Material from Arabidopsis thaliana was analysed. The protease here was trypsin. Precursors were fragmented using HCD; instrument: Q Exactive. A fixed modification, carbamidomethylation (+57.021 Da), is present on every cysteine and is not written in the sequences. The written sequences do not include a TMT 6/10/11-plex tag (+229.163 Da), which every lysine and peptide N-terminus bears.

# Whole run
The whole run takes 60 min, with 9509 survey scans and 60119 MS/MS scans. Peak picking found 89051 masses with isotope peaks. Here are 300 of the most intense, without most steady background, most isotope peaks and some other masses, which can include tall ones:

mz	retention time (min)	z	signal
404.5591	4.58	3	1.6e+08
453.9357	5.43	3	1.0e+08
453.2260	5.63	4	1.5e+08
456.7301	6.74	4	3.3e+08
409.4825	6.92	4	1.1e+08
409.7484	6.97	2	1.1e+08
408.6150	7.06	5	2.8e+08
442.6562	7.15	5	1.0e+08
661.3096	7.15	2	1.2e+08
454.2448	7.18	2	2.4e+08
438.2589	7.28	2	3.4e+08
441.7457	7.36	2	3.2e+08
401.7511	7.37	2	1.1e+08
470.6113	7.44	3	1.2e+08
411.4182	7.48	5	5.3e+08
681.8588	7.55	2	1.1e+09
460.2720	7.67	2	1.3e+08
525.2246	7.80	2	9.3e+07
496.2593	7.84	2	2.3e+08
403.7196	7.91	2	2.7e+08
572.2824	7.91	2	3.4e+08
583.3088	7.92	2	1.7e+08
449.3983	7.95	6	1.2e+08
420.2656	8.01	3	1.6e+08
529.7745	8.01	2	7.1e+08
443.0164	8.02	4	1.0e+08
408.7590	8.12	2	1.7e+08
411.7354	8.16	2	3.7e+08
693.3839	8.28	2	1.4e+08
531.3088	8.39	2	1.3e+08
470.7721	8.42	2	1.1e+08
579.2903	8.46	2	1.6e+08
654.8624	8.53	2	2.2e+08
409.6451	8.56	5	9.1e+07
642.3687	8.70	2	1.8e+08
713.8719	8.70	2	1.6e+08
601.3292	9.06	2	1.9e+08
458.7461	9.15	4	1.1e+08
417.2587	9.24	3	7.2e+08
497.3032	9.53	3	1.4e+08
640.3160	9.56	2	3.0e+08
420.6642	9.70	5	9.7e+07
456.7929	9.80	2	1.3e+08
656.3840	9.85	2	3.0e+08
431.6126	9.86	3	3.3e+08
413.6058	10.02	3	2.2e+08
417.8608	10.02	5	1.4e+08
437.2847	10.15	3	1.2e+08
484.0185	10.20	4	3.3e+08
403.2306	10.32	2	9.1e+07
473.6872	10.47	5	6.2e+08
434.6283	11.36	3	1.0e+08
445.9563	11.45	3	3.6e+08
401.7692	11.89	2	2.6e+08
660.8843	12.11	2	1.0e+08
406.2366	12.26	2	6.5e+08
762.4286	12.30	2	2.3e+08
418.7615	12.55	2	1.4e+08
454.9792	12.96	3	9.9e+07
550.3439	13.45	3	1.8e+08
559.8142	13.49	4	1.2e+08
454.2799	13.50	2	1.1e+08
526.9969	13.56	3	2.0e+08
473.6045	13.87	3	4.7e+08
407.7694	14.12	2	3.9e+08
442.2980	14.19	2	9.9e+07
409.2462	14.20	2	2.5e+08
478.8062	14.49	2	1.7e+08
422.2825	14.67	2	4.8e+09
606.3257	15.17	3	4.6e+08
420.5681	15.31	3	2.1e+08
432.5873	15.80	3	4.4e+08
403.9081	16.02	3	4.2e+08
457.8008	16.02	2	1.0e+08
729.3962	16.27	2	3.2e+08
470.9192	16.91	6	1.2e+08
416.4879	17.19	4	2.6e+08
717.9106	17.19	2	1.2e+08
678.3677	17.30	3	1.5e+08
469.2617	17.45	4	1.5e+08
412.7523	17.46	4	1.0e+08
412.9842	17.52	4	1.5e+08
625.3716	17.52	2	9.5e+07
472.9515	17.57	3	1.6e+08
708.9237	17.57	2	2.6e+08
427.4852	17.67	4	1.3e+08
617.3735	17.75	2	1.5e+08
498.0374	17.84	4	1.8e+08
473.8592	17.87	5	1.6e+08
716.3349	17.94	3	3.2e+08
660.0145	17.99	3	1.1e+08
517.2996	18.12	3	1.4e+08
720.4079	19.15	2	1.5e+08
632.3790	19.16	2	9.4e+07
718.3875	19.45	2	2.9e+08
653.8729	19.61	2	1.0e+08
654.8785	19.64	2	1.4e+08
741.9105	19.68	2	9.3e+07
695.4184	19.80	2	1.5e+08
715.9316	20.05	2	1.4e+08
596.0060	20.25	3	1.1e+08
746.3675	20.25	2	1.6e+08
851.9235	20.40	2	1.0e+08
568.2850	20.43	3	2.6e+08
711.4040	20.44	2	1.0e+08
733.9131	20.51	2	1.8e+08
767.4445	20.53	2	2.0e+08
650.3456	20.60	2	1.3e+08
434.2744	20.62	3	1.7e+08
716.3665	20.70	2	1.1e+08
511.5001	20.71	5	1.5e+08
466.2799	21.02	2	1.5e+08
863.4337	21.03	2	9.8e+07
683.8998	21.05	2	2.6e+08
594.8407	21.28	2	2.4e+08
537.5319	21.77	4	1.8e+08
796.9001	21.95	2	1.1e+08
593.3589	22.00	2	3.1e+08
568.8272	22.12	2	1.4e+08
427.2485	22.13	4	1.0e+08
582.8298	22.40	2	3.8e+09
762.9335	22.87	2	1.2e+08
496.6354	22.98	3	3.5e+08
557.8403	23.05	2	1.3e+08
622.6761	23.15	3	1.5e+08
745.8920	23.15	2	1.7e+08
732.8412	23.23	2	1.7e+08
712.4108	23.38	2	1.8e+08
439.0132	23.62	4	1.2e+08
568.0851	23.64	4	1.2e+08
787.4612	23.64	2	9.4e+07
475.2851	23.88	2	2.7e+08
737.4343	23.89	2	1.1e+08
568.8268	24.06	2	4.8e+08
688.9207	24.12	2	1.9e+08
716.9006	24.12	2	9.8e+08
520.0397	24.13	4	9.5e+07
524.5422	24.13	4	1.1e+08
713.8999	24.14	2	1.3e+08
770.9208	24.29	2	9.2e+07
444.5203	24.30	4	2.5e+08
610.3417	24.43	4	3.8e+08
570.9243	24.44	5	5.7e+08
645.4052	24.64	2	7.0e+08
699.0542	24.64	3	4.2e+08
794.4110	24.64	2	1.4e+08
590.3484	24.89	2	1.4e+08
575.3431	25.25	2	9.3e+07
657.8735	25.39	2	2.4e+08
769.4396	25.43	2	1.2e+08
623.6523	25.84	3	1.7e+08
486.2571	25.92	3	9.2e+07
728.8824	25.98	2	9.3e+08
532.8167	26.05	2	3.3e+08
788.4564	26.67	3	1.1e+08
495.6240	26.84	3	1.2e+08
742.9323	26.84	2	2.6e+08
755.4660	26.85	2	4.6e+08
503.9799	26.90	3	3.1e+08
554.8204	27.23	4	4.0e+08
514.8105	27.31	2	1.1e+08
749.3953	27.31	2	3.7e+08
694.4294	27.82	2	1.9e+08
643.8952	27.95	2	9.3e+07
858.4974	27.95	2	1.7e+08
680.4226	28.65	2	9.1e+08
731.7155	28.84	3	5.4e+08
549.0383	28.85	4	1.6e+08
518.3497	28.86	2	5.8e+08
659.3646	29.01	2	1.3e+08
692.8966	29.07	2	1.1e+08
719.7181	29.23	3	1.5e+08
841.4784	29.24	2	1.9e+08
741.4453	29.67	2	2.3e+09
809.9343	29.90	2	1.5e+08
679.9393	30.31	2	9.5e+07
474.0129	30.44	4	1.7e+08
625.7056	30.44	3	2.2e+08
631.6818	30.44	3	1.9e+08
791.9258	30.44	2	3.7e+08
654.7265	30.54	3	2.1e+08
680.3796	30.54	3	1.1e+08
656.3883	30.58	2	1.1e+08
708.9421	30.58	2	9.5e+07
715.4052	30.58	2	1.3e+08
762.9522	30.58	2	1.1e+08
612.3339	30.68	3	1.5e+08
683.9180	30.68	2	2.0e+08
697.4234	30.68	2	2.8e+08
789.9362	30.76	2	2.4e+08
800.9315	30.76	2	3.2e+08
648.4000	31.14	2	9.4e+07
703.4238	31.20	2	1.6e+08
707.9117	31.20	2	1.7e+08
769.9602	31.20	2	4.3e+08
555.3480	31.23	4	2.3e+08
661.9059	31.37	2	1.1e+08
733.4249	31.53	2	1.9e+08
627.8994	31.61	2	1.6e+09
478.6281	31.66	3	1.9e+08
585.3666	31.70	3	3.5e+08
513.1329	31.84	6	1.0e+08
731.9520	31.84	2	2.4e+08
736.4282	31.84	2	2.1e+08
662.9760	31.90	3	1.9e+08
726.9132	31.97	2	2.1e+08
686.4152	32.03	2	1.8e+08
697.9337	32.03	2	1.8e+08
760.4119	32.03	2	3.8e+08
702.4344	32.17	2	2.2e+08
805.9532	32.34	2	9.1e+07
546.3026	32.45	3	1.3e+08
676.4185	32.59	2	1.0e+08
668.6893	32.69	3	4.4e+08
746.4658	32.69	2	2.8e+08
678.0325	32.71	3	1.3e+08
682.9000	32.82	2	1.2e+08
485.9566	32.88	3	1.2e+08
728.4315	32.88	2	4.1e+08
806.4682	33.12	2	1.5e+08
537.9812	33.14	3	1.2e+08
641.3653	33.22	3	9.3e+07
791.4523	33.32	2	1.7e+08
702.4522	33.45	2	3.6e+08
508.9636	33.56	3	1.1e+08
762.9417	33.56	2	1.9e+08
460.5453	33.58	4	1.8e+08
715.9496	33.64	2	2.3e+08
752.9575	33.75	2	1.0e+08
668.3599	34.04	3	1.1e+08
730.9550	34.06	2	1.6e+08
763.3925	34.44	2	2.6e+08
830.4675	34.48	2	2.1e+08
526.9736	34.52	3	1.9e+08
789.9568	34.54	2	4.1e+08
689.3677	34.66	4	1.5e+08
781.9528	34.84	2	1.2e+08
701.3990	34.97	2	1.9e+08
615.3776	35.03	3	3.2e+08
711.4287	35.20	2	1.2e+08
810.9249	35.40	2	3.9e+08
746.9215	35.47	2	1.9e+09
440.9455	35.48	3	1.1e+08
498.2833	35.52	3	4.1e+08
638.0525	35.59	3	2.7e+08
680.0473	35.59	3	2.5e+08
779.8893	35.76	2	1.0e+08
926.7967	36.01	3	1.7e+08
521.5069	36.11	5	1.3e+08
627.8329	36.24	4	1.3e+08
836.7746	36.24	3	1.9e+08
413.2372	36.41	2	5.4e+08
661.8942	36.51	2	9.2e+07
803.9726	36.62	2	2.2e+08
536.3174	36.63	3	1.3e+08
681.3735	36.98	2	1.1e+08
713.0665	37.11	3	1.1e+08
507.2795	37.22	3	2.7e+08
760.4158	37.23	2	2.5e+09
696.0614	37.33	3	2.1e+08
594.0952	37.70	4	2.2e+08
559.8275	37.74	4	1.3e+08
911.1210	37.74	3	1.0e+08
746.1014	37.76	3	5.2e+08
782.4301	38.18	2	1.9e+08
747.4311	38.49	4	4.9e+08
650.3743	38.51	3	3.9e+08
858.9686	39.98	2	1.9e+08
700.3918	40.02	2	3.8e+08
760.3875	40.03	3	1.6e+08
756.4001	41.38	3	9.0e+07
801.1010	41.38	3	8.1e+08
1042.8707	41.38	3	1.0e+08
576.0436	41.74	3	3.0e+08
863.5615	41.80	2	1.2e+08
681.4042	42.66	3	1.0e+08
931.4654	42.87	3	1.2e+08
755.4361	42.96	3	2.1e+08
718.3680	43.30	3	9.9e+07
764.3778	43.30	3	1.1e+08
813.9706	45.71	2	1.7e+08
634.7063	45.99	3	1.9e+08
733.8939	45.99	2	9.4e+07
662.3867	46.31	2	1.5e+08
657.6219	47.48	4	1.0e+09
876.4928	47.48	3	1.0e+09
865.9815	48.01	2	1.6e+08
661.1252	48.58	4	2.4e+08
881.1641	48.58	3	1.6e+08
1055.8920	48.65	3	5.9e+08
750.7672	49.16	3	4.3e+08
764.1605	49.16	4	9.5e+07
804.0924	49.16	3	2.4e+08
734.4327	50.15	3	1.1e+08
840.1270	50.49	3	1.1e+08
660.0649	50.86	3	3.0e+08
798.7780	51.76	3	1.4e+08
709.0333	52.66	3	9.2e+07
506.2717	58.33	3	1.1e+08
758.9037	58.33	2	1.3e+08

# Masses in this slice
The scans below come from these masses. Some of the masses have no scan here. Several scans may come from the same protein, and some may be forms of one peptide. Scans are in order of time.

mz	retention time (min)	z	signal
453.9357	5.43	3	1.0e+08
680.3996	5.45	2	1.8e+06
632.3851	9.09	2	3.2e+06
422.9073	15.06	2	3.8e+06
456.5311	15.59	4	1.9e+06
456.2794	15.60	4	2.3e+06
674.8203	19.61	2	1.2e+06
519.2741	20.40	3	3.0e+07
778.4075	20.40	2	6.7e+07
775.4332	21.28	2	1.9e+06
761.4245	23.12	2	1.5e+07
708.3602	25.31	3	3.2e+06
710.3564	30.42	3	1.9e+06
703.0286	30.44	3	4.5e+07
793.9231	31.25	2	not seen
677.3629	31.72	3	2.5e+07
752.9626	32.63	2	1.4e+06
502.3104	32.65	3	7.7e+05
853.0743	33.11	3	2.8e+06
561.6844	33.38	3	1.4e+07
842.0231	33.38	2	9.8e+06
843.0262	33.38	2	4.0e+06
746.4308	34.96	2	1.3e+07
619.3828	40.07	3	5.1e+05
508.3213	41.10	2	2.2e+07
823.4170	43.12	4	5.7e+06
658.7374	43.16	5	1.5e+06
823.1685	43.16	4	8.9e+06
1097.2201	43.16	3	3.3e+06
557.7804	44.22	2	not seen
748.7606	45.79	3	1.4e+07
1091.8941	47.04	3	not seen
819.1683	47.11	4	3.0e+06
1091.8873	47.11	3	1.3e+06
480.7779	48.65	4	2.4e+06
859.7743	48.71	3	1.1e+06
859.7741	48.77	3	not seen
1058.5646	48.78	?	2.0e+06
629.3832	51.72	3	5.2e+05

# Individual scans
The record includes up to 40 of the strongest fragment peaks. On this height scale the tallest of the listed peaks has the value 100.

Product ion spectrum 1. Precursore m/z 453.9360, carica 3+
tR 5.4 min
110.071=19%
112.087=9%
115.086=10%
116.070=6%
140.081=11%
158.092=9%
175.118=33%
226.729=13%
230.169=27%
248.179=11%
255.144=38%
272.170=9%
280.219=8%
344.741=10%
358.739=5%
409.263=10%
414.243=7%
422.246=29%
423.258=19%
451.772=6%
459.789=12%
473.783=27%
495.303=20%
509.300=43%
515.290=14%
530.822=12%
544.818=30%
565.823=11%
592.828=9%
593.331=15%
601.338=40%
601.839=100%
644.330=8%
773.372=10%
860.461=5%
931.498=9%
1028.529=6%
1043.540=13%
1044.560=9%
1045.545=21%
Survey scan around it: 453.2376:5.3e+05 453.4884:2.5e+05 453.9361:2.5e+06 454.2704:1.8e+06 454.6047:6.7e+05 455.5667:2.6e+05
Call: KEETAAPR
Confidence: secure, 99%
From: Calnexin homolog 1 (CNX1, P29402)
Identified fragments: 175.118 is y1 | 272.170 is y2 | 414.243 is y4 | 515.290 is y5 | 644.330 is y6 | 773.372 is y7 | 358.739 is b2²⁺ | 423.258 is b3²⁺ | 473.783 is b4²⁺ | 509.300 is b5²⁺ | 544.818 is b6²⁺ | 158.092 is y1-NH3 | 255.144 is y2-NH3 | 112.087 is imm. R-NH3 | 230.169 is whole tag

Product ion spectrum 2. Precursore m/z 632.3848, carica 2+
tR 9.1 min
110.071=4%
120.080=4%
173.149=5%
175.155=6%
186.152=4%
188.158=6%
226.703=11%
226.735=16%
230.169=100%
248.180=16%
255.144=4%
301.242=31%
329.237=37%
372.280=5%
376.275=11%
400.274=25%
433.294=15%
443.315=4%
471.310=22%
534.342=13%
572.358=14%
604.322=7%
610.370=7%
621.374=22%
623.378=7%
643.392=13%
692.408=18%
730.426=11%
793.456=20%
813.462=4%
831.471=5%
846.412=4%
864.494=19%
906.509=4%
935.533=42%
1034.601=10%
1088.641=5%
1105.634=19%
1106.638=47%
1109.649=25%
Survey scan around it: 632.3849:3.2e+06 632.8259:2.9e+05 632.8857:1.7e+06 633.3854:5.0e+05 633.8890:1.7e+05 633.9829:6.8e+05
Call: VAATASTGK
Confidence: secure, 99%
From: AOR (AXX17_At1g24910, A0A178WJ25)
Identified fragments: 376.275 is y1 | 433.294 is y2 | 534.342 is y3 | 621.374 is y4 | 692.408 is y5 | 793.456 is y6 | 864.494 is y7 | 935.533 is y8 | 329.237 is b1 | 400.274 is b2 | 471.310 is b3 | 572.358 is b4 | 643.392 is b5 | 730.426 is b6 | 831.471 is b7 | 813.462 is b7-H2O | 301.242 is a1 | 372.280 is a2 | 443.315 is a3 | 623.378 is precursor-H2O²⁺ | 230.169 is whole tag

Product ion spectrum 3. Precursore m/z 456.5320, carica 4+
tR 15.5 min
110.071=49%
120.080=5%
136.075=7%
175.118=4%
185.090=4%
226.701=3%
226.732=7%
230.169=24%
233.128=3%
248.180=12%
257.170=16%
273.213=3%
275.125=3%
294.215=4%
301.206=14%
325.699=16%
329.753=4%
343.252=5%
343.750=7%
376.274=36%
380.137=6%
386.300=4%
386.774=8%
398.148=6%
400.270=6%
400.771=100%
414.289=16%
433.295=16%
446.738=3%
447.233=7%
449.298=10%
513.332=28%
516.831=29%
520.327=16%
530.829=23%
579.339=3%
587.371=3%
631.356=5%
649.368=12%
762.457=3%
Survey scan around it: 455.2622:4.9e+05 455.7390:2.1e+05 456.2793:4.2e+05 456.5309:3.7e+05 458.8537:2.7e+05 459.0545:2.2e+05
Call: KVNPYIESGK with an M+1 precursor
Confidence: secure, 99%
From: AOR (AXX17_At1g24910, A0A178WJ25)
Identified fragments: 376.274 is y1 | 433.295 is y2 | 520.327 is y3 | 649.368 is y4 | 762.457 is y5 | 294.215 is b1²⁺ | 343.750 is b2²⁺ | 400.771 is b3²⁺ | 449.298 is b4²⁺ | 530.829 is b5²⁺ | 587.371 is b6²⁺ | 631.356 is y4-H2O | 136.075 is imm. Y | 230.169 is whole tag

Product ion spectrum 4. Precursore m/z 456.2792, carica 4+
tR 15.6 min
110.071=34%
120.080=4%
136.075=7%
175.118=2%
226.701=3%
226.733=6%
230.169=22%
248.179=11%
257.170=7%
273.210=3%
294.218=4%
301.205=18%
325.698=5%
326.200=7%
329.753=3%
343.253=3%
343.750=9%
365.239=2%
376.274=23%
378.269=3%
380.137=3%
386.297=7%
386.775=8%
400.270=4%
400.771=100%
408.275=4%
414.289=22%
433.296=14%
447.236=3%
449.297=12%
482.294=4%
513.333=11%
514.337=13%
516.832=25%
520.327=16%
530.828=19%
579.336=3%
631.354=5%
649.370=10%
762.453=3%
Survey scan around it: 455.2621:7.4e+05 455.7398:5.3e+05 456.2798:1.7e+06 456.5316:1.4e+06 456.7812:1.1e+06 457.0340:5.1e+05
Call: KVNPYIESGK
Confidence: secure, 99%
From: AOR (AXX17_At1g24910, A0A178WJ25)
Identified fragments: 376.274 is y1 | 433.296 is y2 | 520.327 is y3 | 649.370 is y4 | 762.453 is y5 | 294.218 is b1²⁺ | 343.750 is b2²⁺ | 400.771 is b3²⁺ | 449.297 is b4²⁺ | 530.828 is b5²⁺ | 631.354 is y4-H2O | 136.075 is imm. Y | 230.169 is whole tag

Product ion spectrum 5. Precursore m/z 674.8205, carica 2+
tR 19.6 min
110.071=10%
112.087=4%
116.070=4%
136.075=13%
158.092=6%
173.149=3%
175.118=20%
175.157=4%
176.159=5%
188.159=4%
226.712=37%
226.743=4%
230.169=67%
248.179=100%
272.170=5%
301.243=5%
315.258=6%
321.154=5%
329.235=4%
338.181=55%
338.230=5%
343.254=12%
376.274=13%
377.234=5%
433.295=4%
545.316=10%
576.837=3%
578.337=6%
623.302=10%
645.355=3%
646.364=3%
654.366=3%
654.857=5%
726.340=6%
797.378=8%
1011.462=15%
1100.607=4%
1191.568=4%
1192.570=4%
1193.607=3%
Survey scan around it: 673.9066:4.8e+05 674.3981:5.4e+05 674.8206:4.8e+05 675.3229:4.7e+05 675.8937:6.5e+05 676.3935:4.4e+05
Call: FMDSSVDYR
Confidence: secure, 99%
From: Cytochrome P450 71B20 (CYP71B20, Q9LTM3)
Identified fragments: 175.118 is y1 | 338.181 is y2 | 726.340 is y6 | 377.234 is b1 | 623.302 is b3 | 797.378 is b5 | 1011.462 is b7 | 158.092 is y1-NH3 | 321.154 is y2-NH3 | 112.087 is imm. R-NH3 | 136.075 is imm. Y | 230.169 is whole tag

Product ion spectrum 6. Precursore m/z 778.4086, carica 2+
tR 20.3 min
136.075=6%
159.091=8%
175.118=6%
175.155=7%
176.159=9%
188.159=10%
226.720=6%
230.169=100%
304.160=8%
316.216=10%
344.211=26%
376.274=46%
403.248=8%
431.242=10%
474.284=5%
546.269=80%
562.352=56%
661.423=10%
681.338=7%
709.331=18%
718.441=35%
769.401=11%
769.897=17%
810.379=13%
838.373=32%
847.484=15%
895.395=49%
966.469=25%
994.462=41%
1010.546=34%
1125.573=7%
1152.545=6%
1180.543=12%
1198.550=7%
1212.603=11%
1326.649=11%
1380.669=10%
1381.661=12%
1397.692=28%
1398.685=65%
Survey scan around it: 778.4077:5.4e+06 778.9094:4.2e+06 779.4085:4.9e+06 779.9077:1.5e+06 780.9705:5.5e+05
Call: NSDYEGVWK
Confidence: secure, 99%
From: Calnexin homolog 1 (CNX1, P29402)
Identified fragments: 376.274 is y1 | 562.352 is y2 | 661.423 is y3 | 718.441 is y4 | 847.484 is y5 | 1010.546 is y6 | 1125.573 is y7 | 1212.603 is y8 | 344.211 is b1 | 431.242 is b2 | 546.269 is b3 | 709.331 is b4 | 838.373 is b5 | 895.395 is b6 | 994.462 is b7 | 1180.543 is b8 | 316.216 is a1 | 403.248 is a2 | 681.338 is a4 | 810.379 is a5 | 966.469 is a7 | 1152.545 is a8 | 769.401 is precursor-H2O²⁺ | 769.897 is precursor-NH3²⁺ | 136.075 is imm. Y | 159.091 is imm. W | 230.169 is whole tag

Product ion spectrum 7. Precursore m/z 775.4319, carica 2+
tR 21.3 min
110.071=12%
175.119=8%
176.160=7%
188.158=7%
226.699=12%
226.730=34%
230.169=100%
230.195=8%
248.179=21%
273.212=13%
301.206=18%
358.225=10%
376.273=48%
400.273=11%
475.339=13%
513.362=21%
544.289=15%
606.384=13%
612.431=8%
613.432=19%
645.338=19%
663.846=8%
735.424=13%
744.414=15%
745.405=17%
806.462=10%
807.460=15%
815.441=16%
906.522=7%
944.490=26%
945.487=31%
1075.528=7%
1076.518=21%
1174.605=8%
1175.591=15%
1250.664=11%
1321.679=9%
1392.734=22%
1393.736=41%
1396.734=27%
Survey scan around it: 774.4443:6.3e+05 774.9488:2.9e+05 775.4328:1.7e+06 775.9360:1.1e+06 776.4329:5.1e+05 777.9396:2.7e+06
Call: AGGETVAEMVK
Confidence: secure, 99%
From: Bifunctional aspartate aminotransferase and glutamate/aspartate-prephenate aminotransferase (PAT, Q9SIE1)
Identified fragments: 376.273 is y1 | 475.339 is y2 | 606.384 is y3 | 735.424 is y4 | 806.462 is y5 | 301.206 is b1 | 358.225 is b2 | 544.289 is b4 | 645.338 is b5 | 744.414 is b6 | 815.441 is b7 | 944.490 is b8 | 1075.528 is b9 | 1174.605 is b10 | 273.212 is a1 | 230.169 is whole tag

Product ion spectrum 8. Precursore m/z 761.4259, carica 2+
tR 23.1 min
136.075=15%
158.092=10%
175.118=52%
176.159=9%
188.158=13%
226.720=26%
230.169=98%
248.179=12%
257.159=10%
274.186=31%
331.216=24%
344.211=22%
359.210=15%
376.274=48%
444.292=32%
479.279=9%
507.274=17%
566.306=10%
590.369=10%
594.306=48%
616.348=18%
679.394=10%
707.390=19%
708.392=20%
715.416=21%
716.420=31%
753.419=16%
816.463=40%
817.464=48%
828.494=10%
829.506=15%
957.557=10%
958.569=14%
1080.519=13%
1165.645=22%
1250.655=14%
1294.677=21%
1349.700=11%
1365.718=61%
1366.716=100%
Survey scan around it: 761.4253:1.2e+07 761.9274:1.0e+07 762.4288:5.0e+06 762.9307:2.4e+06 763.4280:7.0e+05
Call: EGTVVLQYEVR
Confidence: secure, 99%
From: Calnexin homolog 1 (CNX1, P29402)
Identified fragments: 175.118 is y1 | 274.186 is y2 | 359.210 is b1 | 616.348 is b4 | 715.416 is b5 | 828.494 is b6 | 158.092 is y1-NH3 | 257.159 is y2-NH3 | 331.216 is a1 | 136.075 is imm. Y | 230.169 is whole tag

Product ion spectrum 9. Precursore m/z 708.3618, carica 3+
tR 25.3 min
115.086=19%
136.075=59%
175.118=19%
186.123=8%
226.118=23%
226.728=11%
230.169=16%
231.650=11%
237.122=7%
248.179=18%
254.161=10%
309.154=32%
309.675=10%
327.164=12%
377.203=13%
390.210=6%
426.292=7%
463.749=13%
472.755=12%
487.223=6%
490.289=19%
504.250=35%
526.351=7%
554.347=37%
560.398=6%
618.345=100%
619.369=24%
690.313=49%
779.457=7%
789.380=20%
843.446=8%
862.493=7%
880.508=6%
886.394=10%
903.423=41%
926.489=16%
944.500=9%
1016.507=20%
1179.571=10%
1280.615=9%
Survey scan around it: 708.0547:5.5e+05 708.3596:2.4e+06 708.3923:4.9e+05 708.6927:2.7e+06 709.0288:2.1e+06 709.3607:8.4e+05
Call: M(+15.99)IQPQTYLNVADNSGAR
Confidence: secure, 99%
From: Large ribosomal subunit protein uL14c (rpl14, P56792)
Identified fragments: 175.118 is y1 | 390.210 is y4 | 504.250 is y5 | 690.313 is y7 | 789.380 is y8 | 903.423 is y9 | 1016.507 is y10 | 1179.571 is y11 | 1280.615 is y12 | 377.203 is b1 | 490.289 is b2 | 618.345 is b3 | 944.500 is b6 | 487.223 is y5-NH3 | 886.394 is y9-NH3 | 426.292 is b2-CH4SO | 554.347 is b3-CH4SO | 779.457 is b5-CH4SO | 880.508 is b6-CH4SO | 926.489 is b6-H2O | 226.118 is QP internal | 309.154 is PQT-H2O internal | 327.164 is PQT internal | 136.075 is imm. Y | 230.169 is whole tag

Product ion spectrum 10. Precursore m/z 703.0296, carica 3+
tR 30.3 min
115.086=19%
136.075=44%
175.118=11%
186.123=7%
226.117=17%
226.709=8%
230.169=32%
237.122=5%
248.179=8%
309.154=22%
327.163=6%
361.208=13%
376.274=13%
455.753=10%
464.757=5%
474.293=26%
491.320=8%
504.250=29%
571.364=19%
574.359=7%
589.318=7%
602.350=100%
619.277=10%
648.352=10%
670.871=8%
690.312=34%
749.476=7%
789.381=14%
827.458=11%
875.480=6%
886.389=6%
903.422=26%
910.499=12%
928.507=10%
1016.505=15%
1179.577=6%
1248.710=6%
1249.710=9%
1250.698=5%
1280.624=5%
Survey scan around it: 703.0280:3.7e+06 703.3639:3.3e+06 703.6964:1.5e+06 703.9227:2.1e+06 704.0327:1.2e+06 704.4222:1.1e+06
Relative to scan 9, this peptide measures about 16.00 Da lighter. Recurring here: that scan's y1, y5, y7, y8, y9, y10, y11 and y12. Moved by the same mass: that scan's b1 to 361.208, b2 to 474.293, b3 to 602.350, b6 to 928.507.
Call: MIQPQTYLNVADNSGAR
Confidence: secure, 99%
From: Large ribosomal subunit protein uL14c (rpl14, P56792)
Identified fragments: 175.118 is y1 | 504.250 is y5 | 619.277 is y6 | 690.312 is y7 | 789.381 is y8 | 903.422 is y9 | 1016.505 is y10 | 1179.577 is y11 | 1280.624 is y12 | 361.208 is b1 | 474.293 is b2 | 602.350 is b3 | 827.458 is b5 | 928.507 is b6 | 886.389 is y9-NH3 | 910.499 is b6-H2O | 574.359 is a3 | 226.117 is QP internal | 309.154 is PQT-H2O internal | 327.163 is PQT internal | 136.075 is imm. Y | 230.169 is whole tag

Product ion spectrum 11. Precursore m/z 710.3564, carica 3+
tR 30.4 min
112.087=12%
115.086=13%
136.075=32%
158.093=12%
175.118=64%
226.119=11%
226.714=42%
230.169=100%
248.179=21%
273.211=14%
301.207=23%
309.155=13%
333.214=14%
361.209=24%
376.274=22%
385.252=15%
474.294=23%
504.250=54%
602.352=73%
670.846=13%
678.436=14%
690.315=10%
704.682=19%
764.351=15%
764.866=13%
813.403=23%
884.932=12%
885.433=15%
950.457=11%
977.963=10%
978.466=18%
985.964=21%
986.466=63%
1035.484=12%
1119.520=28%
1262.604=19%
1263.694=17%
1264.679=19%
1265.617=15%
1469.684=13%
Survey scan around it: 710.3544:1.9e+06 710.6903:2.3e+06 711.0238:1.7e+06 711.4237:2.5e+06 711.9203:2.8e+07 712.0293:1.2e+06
Call: no confident match

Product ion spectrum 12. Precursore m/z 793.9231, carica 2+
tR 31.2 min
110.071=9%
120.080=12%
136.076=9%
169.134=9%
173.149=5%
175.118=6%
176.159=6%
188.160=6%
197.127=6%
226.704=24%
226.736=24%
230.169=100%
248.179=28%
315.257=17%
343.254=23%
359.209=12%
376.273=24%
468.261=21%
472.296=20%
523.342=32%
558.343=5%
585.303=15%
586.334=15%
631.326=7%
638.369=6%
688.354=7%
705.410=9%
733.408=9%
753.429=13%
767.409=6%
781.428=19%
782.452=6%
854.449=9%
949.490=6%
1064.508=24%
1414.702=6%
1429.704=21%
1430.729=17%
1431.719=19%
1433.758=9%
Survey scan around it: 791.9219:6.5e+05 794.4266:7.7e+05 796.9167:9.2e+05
Call: LENFSEDFK
Confidence: secure, 99%
From: DNA-directed RNA polymerases I and III subunit RPAC1 (AT9943_LOCUS4264, A0A7G2E410)
Identified fragments: 376.273 is y1 | 523.342 is y2 | 638.369 is y3 | 767.409 is y4 | 854.449 is y5 | 343.254 is b1 | 472.296 is b2 | 586.334 is b3 | 733.408 is b4 | 949.490 is b6 | 1064.508 is b7 | 315.257 is a1 | 558.343 is a3 | 705.410 is a4 | 120.080 is imm. F | 230.169 is whole tag

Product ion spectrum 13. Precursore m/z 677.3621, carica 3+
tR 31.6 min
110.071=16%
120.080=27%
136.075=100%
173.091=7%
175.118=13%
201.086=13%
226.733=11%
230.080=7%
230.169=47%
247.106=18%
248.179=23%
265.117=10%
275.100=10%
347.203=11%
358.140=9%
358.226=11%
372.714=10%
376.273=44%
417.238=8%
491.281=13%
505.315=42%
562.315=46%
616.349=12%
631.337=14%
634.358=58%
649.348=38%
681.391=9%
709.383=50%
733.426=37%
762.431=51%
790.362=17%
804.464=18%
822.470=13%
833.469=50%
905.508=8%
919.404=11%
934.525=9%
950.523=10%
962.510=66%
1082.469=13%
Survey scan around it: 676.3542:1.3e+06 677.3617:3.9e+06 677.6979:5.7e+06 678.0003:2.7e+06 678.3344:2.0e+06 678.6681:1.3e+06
Call: QFGSLAEYTAVEEK
Confidence: secure, 99%
From: AOR (AXX17_At1g24910, A0A178WJ25)
Identified fragments: 376.273 is y1 | 634.358 is y3 | 733.426 is y4 | 804.464 is y5 | 905.508 is y6 | 358.226 is b1 | 562.315 is b3 | 649.348 is b4 | 762.431 is b5 | 833.469 is b6 | 962.510 is b7 | 616.349 is y3-H2O | 631.337 is b4-H2O | 934.525 is a7 | 173.091 is TA internal | 201.086 is AE internal | 247.106 is YT-H2O internal | 265.117 is YT internal | 120.080 is imm. F | 136.075 is imm. Y | 230.169 is whole tag

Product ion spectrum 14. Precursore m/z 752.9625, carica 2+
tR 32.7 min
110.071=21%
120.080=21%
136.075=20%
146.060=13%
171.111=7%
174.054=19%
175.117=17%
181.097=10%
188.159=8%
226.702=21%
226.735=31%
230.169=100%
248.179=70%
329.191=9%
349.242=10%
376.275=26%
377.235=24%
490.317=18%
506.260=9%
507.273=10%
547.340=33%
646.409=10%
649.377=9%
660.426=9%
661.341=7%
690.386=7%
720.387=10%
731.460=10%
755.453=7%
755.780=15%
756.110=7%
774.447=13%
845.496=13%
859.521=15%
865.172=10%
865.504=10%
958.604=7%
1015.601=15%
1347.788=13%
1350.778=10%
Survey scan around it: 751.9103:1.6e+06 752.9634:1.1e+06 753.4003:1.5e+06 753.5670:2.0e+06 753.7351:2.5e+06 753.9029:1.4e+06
Call: FIGLAQVGNK
Confidence: secure, 99%
From: Zinc finger CCCH domain-containing protein 64 (At5g56900, Q84WU9)
Identified fragments: 376.275 is y1 | 646.409 is y4 | 774.447 is y5 | 845.496 is y6 | 377.235 is b1 | 490.317 is b2 | 547.340 is b3 | 660.426 is b4 | 731.460 is b5 | 859.521 is b6 | 958.604 is b7 | 1015.601 is b8 | 349.242 is a1 | 120.080 is imm. F | 230.169 is whole tag

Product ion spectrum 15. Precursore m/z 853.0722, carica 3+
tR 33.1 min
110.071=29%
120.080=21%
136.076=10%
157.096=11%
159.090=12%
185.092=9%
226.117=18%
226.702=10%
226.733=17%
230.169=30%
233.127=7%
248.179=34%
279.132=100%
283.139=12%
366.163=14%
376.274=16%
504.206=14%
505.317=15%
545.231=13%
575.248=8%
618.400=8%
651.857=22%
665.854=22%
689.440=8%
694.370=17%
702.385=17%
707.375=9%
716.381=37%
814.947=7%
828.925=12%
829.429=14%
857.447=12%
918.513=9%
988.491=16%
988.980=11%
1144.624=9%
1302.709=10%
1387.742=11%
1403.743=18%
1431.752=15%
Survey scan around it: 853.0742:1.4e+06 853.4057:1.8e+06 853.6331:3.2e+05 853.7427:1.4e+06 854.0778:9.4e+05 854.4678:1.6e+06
Call: YLRPQEAGWTPQGFDSESPY
Confidence: probable, 90%
From: Calnexin homolog 1 (CNX1, P29402)
Identified fragments: 279.132 is y2 | 366.163 is y3 | 1144.624 is b8 | 665.854 is b9²⁺ | 1431.752 is b10 | 716.381 is b10²⁺ | 828.925 is b12²⁺ | 857.447 is b13²⁺ | 988.491 is b15²⁺ | 707.375 is b10-H2O²⁺ | 1403.743 is a10 | 157.096 is SP-CO internal | 185.092 is SP internal | 226.117 is PQ internal | 283.139 is PQG internal | 545.231 is PQGFD internal | 120.080 is imm. F | 136.076 is imm. Y | 159.090 is imm. W | 230.169 is whole tag | 829.429 is b12²⁺ 13C | 988.980 is b15²⁺ 13C

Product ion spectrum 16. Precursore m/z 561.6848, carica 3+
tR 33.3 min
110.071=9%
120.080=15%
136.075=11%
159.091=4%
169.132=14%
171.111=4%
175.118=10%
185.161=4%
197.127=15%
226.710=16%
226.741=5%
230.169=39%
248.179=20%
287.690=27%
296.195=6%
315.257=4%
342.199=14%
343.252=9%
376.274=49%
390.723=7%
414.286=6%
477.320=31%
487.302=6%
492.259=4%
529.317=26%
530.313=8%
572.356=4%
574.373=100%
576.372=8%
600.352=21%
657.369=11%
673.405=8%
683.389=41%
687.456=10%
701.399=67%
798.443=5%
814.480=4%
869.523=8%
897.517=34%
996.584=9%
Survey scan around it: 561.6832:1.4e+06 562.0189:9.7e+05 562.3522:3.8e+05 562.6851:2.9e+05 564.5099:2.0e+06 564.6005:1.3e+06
Call: LADATPVVIPTK
Confidence: secure, 99%
From: Bifunctional aspartate aminotransferase and glutamate/aspartate-prephenate aminotransferase (PAT, Q9SIE1)
Identified fragments: 376.274 is y1 | 477.320 is y2 | 574.373 is y3 | 287.690 is y3²⁺ | 687.456 is y4 | 343.252 is b1 | 414.286 is b2 | 529.317 is b3 | 600.352 is b4 | 701.399 is b5 | 897.517 is b7 | 996.584 is b8 | 683.389 is b5-H2O | 315.257 is a1 | 572.356 is a4 | 673.405 is a5 | 869.523 is a7 | 169.132 is PV-CO internal | 197.127 is PV internal | 296.195 is PVV internal | 230.169 is whole tag | 530.313 is b3 13C

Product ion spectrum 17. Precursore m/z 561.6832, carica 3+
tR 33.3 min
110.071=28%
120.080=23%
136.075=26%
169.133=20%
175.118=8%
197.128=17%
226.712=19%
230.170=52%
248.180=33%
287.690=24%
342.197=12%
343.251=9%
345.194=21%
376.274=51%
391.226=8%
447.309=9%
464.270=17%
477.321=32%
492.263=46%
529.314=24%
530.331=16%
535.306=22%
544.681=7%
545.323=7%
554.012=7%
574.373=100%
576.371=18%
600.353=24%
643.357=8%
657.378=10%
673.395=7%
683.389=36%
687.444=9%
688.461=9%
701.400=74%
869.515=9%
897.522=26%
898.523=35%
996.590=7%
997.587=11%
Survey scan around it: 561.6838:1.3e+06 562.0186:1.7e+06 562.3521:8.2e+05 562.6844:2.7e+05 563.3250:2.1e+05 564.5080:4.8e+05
Same precursor as scan 16 and at about the same time. Shared peaks include scan 16's b4, b5, b7, b8, y1, y2, y3 and y3²⁺.
Call: LADATPVVIPTK
Confidence: secure, 99%
From: Bifunctional aspartate aminotransferase and glutamate/aspartate-prephenate aminotransferase (PAT, Q9SIE1)
Identified fragments: 376.274 is y1 | 477.321 is y2 | 574.373 is y3 | 287.690 is y3²⁺ | 343.251 is b1 | 529.314 is b3 | 600.353 is b4 | 701.400 is b5 | 897.522 is b7 | 996.590 is b8 | 683.389 is b5-H2O | 673.395 is a5 | 869.515 is a7 | 169.133 is PV-CO internal | 197.128 is PV internal | 230.170 is whole tag

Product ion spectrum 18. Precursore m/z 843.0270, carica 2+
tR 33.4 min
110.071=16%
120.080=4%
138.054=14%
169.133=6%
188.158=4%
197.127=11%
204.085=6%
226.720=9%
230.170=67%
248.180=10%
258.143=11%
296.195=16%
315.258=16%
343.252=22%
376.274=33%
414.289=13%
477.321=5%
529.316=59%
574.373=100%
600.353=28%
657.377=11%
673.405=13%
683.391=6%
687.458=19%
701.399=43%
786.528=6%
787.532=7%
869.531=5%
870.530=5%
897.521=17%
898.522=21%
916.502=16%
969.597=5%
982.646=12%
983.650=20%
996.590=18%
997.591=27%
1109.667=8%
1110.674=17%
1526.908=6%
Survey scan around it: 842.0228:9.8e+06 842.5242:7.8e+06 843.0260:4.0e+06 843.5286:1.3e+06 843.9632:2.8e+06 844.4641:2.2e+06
Call: LADATPVVIPTK with an M+2 precursor
Confidence: secure, 99%
From: Bifunctional aspartate aminotransferase and glutamate/aspartate-prephenate aminotransferase (PAT, Q9SIE1)
Identified fragments: 376.274 is y1 | 477.321 is y2 | 574.373 is y3 | 687.458 is y4 | 786.528 is y5 | 982.646 is y7 | 343.252 is b1 | 414.289 is b2 | 529.316 is b3 | 600.353 is b4 | 701.399 is b5 | 897.521 is b7 | 996.590 is b8 | 1109.667 is b9 | 683.391 is b5-H2O | 315.258 is a1 | 673.405 is a5 | 869.531 is a7 | 169.133 is PV-CO internal | 197.127 is PV internal | 296.195 is PVV internal | 230.170 is whole tag | 787.532 is y5 13C | 870.530 is a7 13C | 898.522 is b7 13C | 983.650 is y7 13C | 997.591 is b8 13C | 1110.674 is b9 13C

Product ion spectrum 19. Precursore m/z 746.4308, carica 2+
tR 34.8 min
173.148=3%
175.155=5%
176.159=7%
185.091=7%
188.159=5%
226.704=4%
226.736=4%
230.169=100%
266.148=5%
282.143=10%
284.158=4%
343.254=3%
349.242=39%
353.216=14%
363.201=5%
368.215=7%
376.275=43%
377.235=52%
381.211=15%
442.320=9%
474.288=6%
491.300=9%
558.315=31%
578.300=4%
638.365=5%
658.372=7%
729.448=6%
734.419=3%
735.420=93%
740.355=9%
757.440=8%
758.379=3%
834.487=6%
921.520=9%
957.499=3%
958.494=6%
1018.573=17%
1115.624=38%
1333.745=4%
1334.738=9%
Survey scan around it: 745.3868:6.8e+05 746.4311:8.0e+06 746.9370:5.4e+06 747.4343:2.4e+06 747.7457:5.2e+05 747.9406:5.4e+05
Call: FPPSVPFDK
Confidence: secure, 99%
From: a variant or close relative of Calnexin homolog 1 (CNX1, P29402)
Identified fragments: 376.275 is y1 | 491.300 is y2 | 638.365 is y3 | 735.420 is y4 | 368.215 is y4²⁺ | 834.487 is y5 | 921.520 is y6 | 1018.573 is y7 | 1115.624 is y8 | 558.315 is y8²⁺ | 377.235 is b1 | 474.288 is b2 | 658.372 is b4 | 757.440 is b5 | 349.242 is a1 | 729.448 is a5 | 185.091 is PS internal | 266.148 is PSV-H2O internal | 282.143 is PPS internal | 284.158 is PSV internal | 381.211 is PPSV internal | 230.169 is whole tag

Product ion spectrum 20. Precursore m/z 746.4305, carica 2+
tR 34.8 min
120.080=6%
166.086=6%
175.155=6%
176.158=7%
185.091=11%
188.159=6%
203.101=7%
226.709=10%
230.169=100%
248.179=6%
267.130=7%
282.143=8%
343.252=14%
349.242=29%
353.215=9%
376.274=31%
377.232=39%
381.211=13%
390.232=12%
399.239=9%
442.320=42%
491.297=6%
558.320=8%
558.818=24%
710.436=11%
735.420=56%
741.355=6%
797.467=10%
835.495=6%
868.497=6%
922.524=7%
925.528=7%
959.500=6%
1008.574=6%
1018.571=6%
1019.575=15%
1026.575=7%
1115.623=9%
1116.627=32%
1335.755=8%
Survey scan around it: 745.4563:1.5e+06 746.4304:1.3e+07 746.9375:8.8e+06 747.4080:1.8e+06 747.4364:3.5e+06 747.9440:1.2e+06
The same precursor as scan 19 and at about the same time. Recurring here: scan 19's b1, y1, y2, y4, y7, y8 and y8²⁺.
Call: FPPSVPFDK
Confidence: secure, 99%
From: a variant or close relative of Calnexin homolog 1 (CNX1, P29402)
Identified fragments: 376.274 is y1 | 491.297 is y2 | 735.420 is y4 | 1018.571 is y7 | 1115.623 is y8 | 558.320 is y8²⁺ | 377.232 is b1 | 349.242 is a1 | 282.143 is PPS internal | 381.211 is PPSV internal | 120.080 is imm. F | 230.169 is whole tag

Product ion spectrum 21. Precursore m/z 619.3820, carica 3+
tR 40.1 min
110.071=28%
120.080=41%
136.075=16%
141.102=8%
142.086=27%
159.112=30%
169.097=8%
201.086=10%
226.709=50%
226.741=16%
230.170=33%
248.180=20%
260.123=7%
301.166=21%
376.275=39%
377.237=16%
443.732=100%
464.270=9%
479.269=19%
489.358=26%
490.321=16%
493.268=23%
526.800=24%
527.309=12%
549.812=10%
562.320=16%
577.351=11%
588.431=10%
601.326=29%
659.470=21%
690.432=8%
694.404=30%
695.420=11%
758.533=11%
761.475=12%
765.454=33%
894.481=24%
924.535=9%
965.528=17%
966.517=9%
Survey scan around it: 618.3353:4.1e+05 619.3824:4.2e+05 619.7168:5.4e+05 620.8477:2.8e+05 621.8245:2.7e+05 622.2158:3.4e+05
Call: YAHIGDVIVAVIK
Confidence: secure, 99%
From: Large ribosomal subunit protein uL14c (rpl14, P56792)
Identified fragments: 376.275 is y1 | 489.358 is y2 | 588.431 is y3 | 659.470 is y4 | 758.533 is y5 | 464.270 is b2 | 601.326 is b3 | 301.166 is b3²⁺ | 443.732 is b6²⁺ | 493.268 is b7²⁺ | 549.812 is b8²⁺ | 110.071 is imm. H | 136.075 is imm. Y | 230.170 is whole tag

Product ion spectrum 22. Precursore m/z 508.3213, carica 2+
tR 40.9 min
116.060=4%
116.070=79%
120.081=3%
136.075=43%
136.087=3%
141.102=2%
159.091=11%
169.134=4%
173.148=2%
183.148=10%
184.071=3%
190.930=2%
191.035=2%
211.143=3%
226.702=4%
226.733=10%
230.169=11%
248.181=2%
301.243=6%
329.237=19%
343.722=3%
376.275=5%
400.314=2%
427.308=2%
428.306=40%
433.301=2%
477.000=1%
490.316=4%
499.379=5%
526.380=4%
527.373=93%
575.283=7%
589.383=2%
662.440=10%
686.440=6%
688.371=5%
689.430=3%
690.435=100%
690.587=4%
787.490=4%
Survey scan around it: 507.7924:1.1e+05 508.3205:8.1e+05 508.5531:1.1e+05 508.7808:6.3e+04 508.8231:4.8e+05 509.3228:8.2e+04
Call: VVVYPIP
Confidence: secure, 99%
From: AOR (AXX17_At1g24910, A0A178WJ25)
Identified fragments: 116.070 is y1 | 329.237 is b1 | 428.306 is b2 | 527.373 is b3 | 690.435 is b4 | 787.490 is b5 | 211.143 is y2-H2O | 301.243 is a1 | 400.314 is a2 | 499.379 is a3 | 662.440 is a4 | 136.075 is imm. Y | 230.169 is whole tag

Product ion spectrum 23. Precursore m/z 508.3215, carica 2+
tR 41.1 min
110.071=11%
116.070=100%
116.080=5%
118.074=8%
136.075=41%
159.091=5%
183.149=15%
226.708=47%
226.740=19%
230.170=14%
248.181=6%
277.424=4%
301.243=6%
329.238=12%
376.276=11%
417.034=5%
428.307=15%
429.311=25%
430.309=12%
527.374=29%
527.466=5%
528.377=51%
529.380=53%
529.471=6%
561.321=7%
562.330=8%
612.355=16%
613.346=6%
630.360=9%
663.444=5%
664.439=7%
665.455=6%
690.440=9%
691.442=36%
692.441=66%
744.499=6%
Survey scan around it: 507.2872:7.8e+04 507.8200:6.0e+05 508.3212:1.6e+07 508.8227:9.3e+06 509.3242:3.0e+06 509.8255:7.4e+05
Same precursor as scan 22 and at about the same time. The peaks in common include that scan's b1, b2, b3, b4 and y1.
Call: VVVYPIP
Confidence: secure, 99%
From: AOR (AXX17_At1g24910, A0A178WJ25)
Identified fragments: 116.070 is y1 | 329.238 is b1 | 428.307 is b2 | 527.374 is b3 | 690.440 is b4 | 301.243 is a1 | 136.075 is imm. Y | 230.170 is whole tag

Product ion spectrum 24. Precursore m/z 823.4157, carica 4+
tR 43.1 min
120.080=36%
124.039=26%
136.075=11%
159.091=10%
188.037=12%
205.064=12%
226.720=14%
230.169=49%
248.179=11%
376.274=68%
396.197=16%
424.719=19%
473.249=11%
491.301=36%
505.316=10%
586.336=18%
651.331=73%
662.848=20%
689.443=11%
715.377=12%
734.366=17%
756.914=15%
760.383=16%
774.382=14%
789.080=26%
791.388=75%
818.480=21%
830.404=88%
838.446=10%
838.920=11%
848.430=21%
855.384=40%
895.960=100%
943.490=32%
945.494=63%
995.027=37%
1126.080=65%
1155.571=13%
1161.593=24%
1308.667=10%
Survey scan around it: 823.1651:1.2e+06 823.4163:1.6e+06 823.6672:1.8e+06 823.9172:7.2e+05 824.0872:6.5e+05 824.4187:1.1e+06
Call: ENIEDLPDKYDVVFDAIGM(+15.99)CDK with an M+1 precursor
Confidence: secure, 99%
From: AOR (AXX17_At1g24910, A0A178WJ25)
Identified fragments: 376.274 is y1 | 491.301 is y2 | 651.331 is y3 | 855.384 is y5 | 473.249 is b2 | 586.336 is b3 | 715.377 is b4 | 830.404 is b5 | 943.490 is b6 | 1155.571 is b8 | 756.914 is b9²⁺ | 838.446 is b10²⁺ | 895.960 is b11²⁺ | 945.494 is b12²⁺ | 995.027 is b13²⁺ | 1126.080 is b15²⁺ | 1161.593 is b16²⁺ | 734.366 is y4-CH4SO | 791.388 is y5-CH4SO | 205.064 is GM(+15.99) internal | 848.430 is PDKYD internal | 120.080 is imm. F | 136.075 is imm. Y | 230.169 is whole tag

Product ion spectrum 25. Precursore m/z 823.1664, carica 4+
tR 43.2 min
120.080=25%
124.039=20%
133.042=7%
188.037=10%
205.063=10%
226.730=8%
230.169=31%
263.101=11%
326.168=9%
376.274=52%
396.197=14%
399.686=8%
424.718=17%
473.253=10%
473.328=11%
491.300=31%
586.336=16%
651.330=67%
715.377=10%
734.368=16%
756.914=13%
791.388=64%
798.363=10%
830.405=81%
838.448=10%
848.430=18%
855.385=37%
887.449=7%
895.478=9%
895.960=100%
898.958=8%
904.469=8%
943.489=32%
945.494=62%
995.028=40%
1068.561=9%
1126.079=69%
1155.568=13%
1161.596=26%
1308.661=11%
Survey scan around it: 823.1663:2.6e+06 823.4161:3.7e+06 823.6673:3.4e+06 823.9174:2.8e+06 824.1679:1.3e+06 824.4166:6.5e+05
Call: ENIEDLPDKYDVVFDAIGM(+15.99)CDK
Confidence: secure, 99%
From: AOR (AXX17_At1g24910, A0A178WJ25)
Identified fragments: 376.274 is y1 | 491.300 is y2 | 651.330 is y3 | 326.168 is y3²⁺ | 798.363 is y4 | 399.686 is y4²⁺ | 855.385 is y5 | 473.253 is b2 | 586.336 is b3 | 715.377 is b4 | 830.405 is b5 | 943.489 is b6 | 1155.568 is b8 | 756.914 is b9²⁺ | 838.448 is b10²⁺ | 895.960 is b11²⁺ | 945.494 is b12²⁺ | 995.028 is b13²⁺ | 1068.561 is b14²⁺ | 1126.079 is b15²⁺ | 1161.596 is b16²⁺ | 734.368 is y4-CH4SO | 791.388 is y5-CH4SO | 904.469 is y6-CH4SO | 887.449 is b11-NH3²⁺ | 205.063 is GM(+15.99) internal | 263.101 is FD internal | 848.430 is PDKYD internal | 120.080 is imm. F | 133.042 is imm. C(cam) | 230.169 is whole tag

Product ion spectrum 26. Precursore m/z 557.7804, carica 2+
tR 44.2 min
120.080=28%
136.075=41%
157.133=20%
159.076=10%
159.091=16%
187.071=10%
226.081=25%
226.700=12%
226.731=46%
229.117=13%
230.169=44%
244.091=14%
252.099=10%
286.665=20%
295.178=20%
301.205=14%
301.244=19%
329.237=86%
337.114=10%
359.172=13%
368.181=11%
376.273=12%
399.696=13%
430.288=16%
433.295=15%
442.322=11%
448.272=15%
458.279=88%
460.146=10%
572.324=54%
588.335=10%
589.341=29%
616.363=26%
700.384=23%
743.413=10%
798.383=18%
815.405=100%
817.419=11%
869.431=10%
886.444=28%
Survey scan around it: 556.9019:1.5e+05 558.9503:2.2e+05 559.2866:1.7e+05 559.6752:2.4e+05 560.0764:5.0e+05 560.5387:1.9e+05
Call: none found

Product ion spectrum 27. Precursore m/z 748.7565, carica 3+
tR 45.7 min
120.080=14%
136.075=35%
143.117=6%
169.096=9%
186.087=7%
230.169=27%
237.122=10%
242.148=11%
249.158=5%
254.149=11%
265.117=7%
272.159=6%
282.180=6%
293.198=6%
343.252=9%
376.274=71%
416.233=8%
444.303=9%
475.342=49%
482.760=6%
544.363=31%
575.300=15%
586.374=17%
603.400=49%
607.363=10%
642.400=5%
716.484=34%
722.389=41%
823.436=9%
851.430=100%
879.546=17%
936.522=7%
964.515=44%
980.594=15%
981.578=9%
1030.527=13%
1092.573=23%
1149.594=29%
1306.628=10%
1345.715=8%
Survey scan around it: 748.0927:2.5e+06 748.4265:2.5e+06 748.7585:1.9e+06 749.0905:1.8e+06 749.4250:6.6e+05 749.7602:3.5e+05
Call: AN(+0.98)LLSGEDFEPALIPAK
Confidence: favoured, 70%
From: Calnexin homolog 1 (CNX1, P29402), if the peptide is right
Identified fragments: 376.274 is y1 | 544.363 is y3 | 416.233 is b2 | 642.400 is b4 | 1030.527 is b8 | 1306.628 is b10 | 120.080 is imm. F | 230.169 is whole tag

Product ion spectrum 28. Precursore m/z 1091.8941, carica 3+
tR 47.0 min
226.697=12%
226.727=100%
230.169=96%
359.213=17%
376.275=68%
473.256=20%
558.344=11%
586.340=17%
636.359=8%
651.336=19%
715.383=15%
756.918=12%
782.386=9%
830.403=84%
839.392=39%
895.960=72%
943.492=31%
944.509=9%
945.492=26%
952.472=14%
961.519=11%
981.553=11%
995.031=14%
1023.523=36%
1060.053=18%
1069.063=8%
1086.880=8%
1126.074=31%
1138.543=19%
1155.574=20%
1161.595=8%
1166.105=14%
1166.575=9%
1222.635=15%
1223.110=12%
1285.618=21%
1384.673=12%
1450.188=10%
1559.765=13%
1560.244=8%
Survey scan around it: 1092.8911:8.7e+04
Relative to scan 25, the neutral mass is about 15.98 Da lighter. The peaks in common include scan 25's b9²⁺, b11²⁺, b12²⁺, b13²⁺, b15²⁺, b16²⁺, y1 and y3. Moved by the same mass: that scan's y4 to 782.386, y5 to 839.392.
Call: ENIEDLPDKYDVVFDAIGMCDK
Confidence: probable, 90%
From: AOR (AXX17_At1g24910, A0A178WJ25)
Identified fragments: 376.275 is y1 | 651.336 is y3 | 782.386 is y4 | 839.392 is y5 | 952.472 is y6 | 1023.523 is y7 | 1138.543 is y8 | 1285.618 is y9 | 1384.673 is y10 | 1060.053 is y14²⁺ | 1166.105 is y16²⁺ | 1222.635 is y17²⁺ | 359.213 is b1 | 473.256 is b2 | 586.340 is b3 | 715.383 is b4 | 830.403 is b5 | 943.492 is b6 | 1155.574 is b8 | 756.918 is b9²⁺ | 895.960 is b11²⁺ | 945.492 is b12²⁺ | 995.031 is b13²⁺ | 1126.074 is b15²⁺ | 1161.595 is b16²⁺ | 558.344 is a3 | 636.359 is DKY internal | 230.169 is whole tag | 944.509 is b6 13C

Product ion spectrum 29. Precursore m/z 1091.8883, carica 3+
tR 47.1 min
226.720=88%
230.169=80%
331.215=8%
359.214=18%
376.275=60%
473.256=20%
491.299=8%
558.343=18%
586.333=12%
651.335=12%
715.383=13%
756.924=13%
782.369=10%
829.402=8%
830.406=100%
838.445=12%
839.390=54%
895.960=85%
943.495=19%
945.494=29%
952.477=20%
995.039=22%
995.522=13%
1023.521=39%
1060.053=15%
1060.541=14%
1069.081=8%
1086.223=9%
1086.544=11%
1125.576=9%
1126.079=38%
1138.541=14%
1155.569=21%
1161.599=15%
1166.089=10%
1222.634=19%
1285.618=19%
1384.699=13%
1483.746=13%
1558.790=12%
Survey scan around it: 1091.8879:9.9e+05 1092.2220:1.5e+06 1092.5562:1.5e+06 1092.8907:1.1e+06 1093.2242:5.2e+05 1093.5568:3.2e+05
The same precursor as scan 28 and at about the same time. The peaks in common include scan 28's y6, y7, y8, y9, y10, y14²⁺, y16²⁺ and y17²⁺.
Call: ENIEDLPDKYDVVFDAIGMCDK
Confidence: secure, 99%
From: AOR (AXX17_At1g24910, A0A178WJ25)
Identified fragments: 376.275 is y1 | 491.299 is y2 | 651.335 is y3 | 782.369 is y4 | 839.390 is y5 | 952.477 is y6 | 1023.521 is y7 | 1138.541 is y8 | 1285.618 is y9 | 1384.699 is y10 | 1483.746 is y11 | 1060.053 is y14²⁺ | 1166.089 is y16²⁺ | 1222.634 is y17²⁺ | 359.214 is b1 | 473.256 is b2 | 586.333 is b3 | 715.383 is b4 | 830.406 is b5 | 943.495 is b6 | 1155.569 is b8 | 756.924 is b9²⁺ | 838.445 is b10²⁺ | 895.960 is b11²⁺ | 945.494 is b12²⁺ | 995.039 is b13²⁺ | 1126.079 is b15²⁺ | 1161.599 is b16²⁺ | 331.215 is a1 | 558.343 is a3 | 1086.223 is precursor-NH3³⁺ | 230.169 is whole tag | 1060.541 is y14²⁺ 13C | 1086.544 is precursor-NH3³⁺ 13C

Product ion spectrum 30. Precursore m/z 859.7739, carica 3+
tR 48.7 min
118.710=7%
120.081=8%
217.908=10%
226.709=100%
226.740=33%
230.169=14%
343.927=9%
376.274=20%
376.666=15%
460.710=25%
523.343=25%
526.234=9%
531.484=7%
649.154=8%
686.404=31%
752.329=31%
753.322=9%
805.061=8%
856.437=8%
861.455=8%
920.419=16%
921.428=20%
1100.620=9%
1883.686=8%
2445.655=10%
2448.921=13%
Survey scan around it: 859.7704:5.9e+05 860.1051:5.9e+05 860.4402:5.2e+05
Call: QM(+15.99)SCPAMAQLLSNTLYFK
Confidence: probable, 90%
From: Proteasome subunit beta type-1 (PBF1, P42742)
Identified fragments: 376.274 is y1 | 523.343 is y2 | 686.404 is y3 | 752.329 is b4 | 920.419 is b6 | 120.081 is imm. F | 230.169 is whole tag | 753.322 is b4 13C

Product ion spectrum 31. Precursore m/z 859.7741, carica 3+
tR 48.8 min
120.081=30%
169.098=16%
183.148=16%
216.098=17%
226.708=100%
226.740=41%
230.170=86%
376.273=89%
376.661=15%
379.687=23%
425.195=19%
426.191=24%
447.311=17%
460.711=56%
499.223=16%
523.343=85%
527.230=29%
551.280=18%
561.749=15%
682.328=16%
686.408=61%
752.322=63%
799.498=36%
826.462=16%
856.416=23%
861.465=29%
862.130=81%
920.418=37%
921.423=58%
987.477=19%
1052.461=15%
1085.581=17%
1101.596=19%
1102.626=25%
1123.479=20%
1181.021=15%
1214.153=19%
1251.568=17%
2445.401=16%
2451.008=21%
Same precursor as scan 30 and at about the same time. The peaks in common include that scan's b4, b6, y1, y2 and y3.
Call: QM(+15.99)SCPAMAQLLSNTLYFK
Confidence: probable, 90%
From: Proteasome subunit beta type-1 (PBF1, P42742)
Identified fragments: 376.273 is y1 | 523.343 is y2 | 686.408 is y3 | 799.498 is y4 | 1101.596 is y7 | 752.322 is b4 | 920.418 is b6 | 856.416 is b6-CH4SO | 120.081 is imm. F | 230.170 is whole tag

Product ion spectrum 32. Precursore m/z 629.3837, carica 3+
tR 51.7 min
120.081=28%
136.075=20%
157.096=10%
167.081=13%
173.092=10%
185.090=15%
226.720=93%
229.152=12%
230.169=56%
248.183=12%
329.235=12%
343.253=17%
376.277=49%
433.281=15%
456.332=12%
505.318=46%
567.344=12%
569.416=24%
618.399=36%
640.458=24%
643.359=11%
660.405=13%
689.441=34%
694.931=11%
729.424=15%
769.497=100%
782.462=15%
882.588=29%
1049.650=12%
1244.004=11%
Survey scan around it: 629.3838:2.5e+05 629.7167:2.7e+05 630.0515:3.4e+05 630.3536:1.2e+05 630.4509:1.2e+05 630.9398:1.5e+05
Call: ILLAELPSMAIEK
Confidence: secure, 99%
From: DNA-directed RNA polymerases I and III subunit RPAC1 (AT9943_LOCUS4264, A0A7G2E410)
Identified fragments: 376.277 is y1 | 505.318 is y2 | 618.399 is y3 | 689.441 is y4 | 343.253 is b1 | 456.332 is b2 | 569.416 is b3 | 640.458 is b4 | 769.497 is b5 | 882.588 is b6 | 157.096 is PS-CO internal | 167.081 is PS-H2O internal | 185.090 is PS internal | 230.169 is whole tag

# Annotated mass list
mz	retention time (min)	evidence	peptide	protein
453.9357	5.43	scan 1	KEETAAPR	CNX1
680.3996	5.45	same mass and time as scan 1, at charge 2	KEETAAPR	CNX1
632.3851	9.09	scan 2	VAATASTGK	AOR (A0A178WJ25)
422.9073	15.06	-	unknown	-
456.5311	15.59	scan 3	KVNPYIESGK with an M+1 precursor	AOR (A0A178WJ25)
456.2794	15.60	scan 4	KVNPYIESGK	AOR (A0A178WJ25)
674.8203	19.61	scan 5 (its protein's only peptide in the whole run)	FMDSSVDYR	CYP71B20 (rests on one peptide)
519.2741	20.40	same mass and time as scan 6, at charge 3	NSDYEGVWK	CNX1
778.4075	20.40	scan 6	NSDYEGVWK	CNX1
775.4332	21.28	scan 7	AGGETVAEMVK	PAT
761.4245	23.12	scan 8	EGTVVLQYEVR	CNX1
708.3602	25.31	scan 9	M(+15.99)IQPQTYLNVADNSGAR	rpl14
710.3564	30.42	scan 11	unknown	-
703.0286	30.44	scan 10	MIQPQTYLNVADNSGAR	rpl14
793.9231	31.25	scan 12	LENFSEDFK	DNA-directed RNA polymerases I and III subunit RPAC1 (A0A7G2E410)
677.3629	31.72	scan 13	QFGSLAEYTAVEEK	AOR (A0A178WJ25)
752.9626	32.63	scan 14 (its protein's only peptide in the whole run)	FIGLAQVGNK	At5g56900 (rests on one peptide)
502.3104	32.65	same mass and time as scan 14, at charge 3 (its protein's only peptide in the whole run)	FIGLAQVGNK	At5g56900 (rests on one peptide)
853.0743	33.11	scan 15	YLRPQEAGWTPQGFDSESPY	CNX1
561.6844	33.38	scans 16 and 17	LADATPVVIPTK	PAT
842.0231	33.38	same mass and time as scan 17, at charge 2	LADATPVVIPTK	PAT
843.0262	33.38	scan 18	LADATPVVIPTK with an M+2 precursor	PAT
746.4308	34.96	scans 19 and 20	FPPSVPFDK	a variant or close relative of CNX1
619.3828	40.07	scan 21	YAHIGDVIVAVIK	rpl14
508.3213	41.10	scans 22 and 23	VVVYPIP	AOR (A0A178WJ25)
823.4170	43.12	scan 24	ENIEDLPDKYDVVFDAIGM(+15.99)CDK with an M+1 precursor	AOR (A0A178WJ25)
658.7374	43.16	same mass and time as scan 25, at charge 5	ENIEDLPDKYDVVFDAIGM(+15.99)CDK	AOR (A0A178WJ25)
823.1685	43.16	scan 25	ENIEDLPDKYDVVFDAIGM(+15.99)CDK	AOR (A0A178WJ25)
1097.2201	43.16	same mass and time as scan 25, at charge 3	ENIEDLPDKYDVVFDAIGM(+15.99)CDK	AOR (A0A178WJ25)
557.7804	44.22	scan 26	unknown	-
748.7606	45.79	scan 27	AN(+0.98)LLSGEDFEPALIPAK (uncertain)	CNX1, if the peptide is right
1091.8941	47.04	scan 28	ENIEDLPDKYDVVFDAIGMCDK	AOR (A0A178WJ25)
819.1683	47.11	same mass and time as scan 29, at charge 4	ENIEDLPDKYDVVFDAIGMCDK	AOR (A0A178WJ25)
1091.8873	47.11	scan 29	ENIEDLPDKYDVVFDAIGMCDK	AOR (A0A178WJ25)
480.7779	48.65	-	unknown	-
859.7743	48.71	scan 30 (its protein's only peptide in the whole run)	QM(+15.99)SCPAMAQLLSNTLYFK	PBF1 (rests on one peptide)
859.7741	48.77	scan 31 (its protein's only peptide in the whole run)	QM(+15.99)SCPAMAQLLSNTLYFK	PBF1 (rests on one peptide)
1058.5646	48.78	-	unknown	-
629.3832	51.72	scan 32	ILLAELPSMAIEK	DNA-directed RNA polymerases I and III subunit RPAC1 (A0A7G2E410)

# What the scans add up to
- Scans 1, 6, 8, 15, 19 and 20: 5 peptides of Calnexin homolog 1 (CNX1, P29402) or of its close relatives. Scan 27 may belong here too.
- Scans 2, 3, 4, 13, 22, 23, 24, 25, 28 and 29: 5 peptides of AOR (AXX17_At1g24910, A0A178WJ25). These scans cover residues 178-191, 256-264, 282-303, 339-348 and 380-386 of its 386 residues.
- Scans 7, 16, 17 and 18: 2 peptides of Bifunctional aspartate aminotransferase and glutamate/aspartate-prephenate aminotransferase (PAT, Q9SIE1). These scans cover residues 202-213 and 356-366 of its 475 residues.
- Scans 9, 10 and 21: 2 peptides of Large ribosomal subunit protein uL14c (rpl14, P56792). These scans cover residues 1-17 and 32-44 of its 122 residues.
- Scans 12 and 32: 2 peptides of DNA-directed RNA polymerases I and III subunit RPAC1 (AT9943_LOCUS4264, A0A7G2E410). These scans cover residues 74-82 and 111-123 of its 385 residues.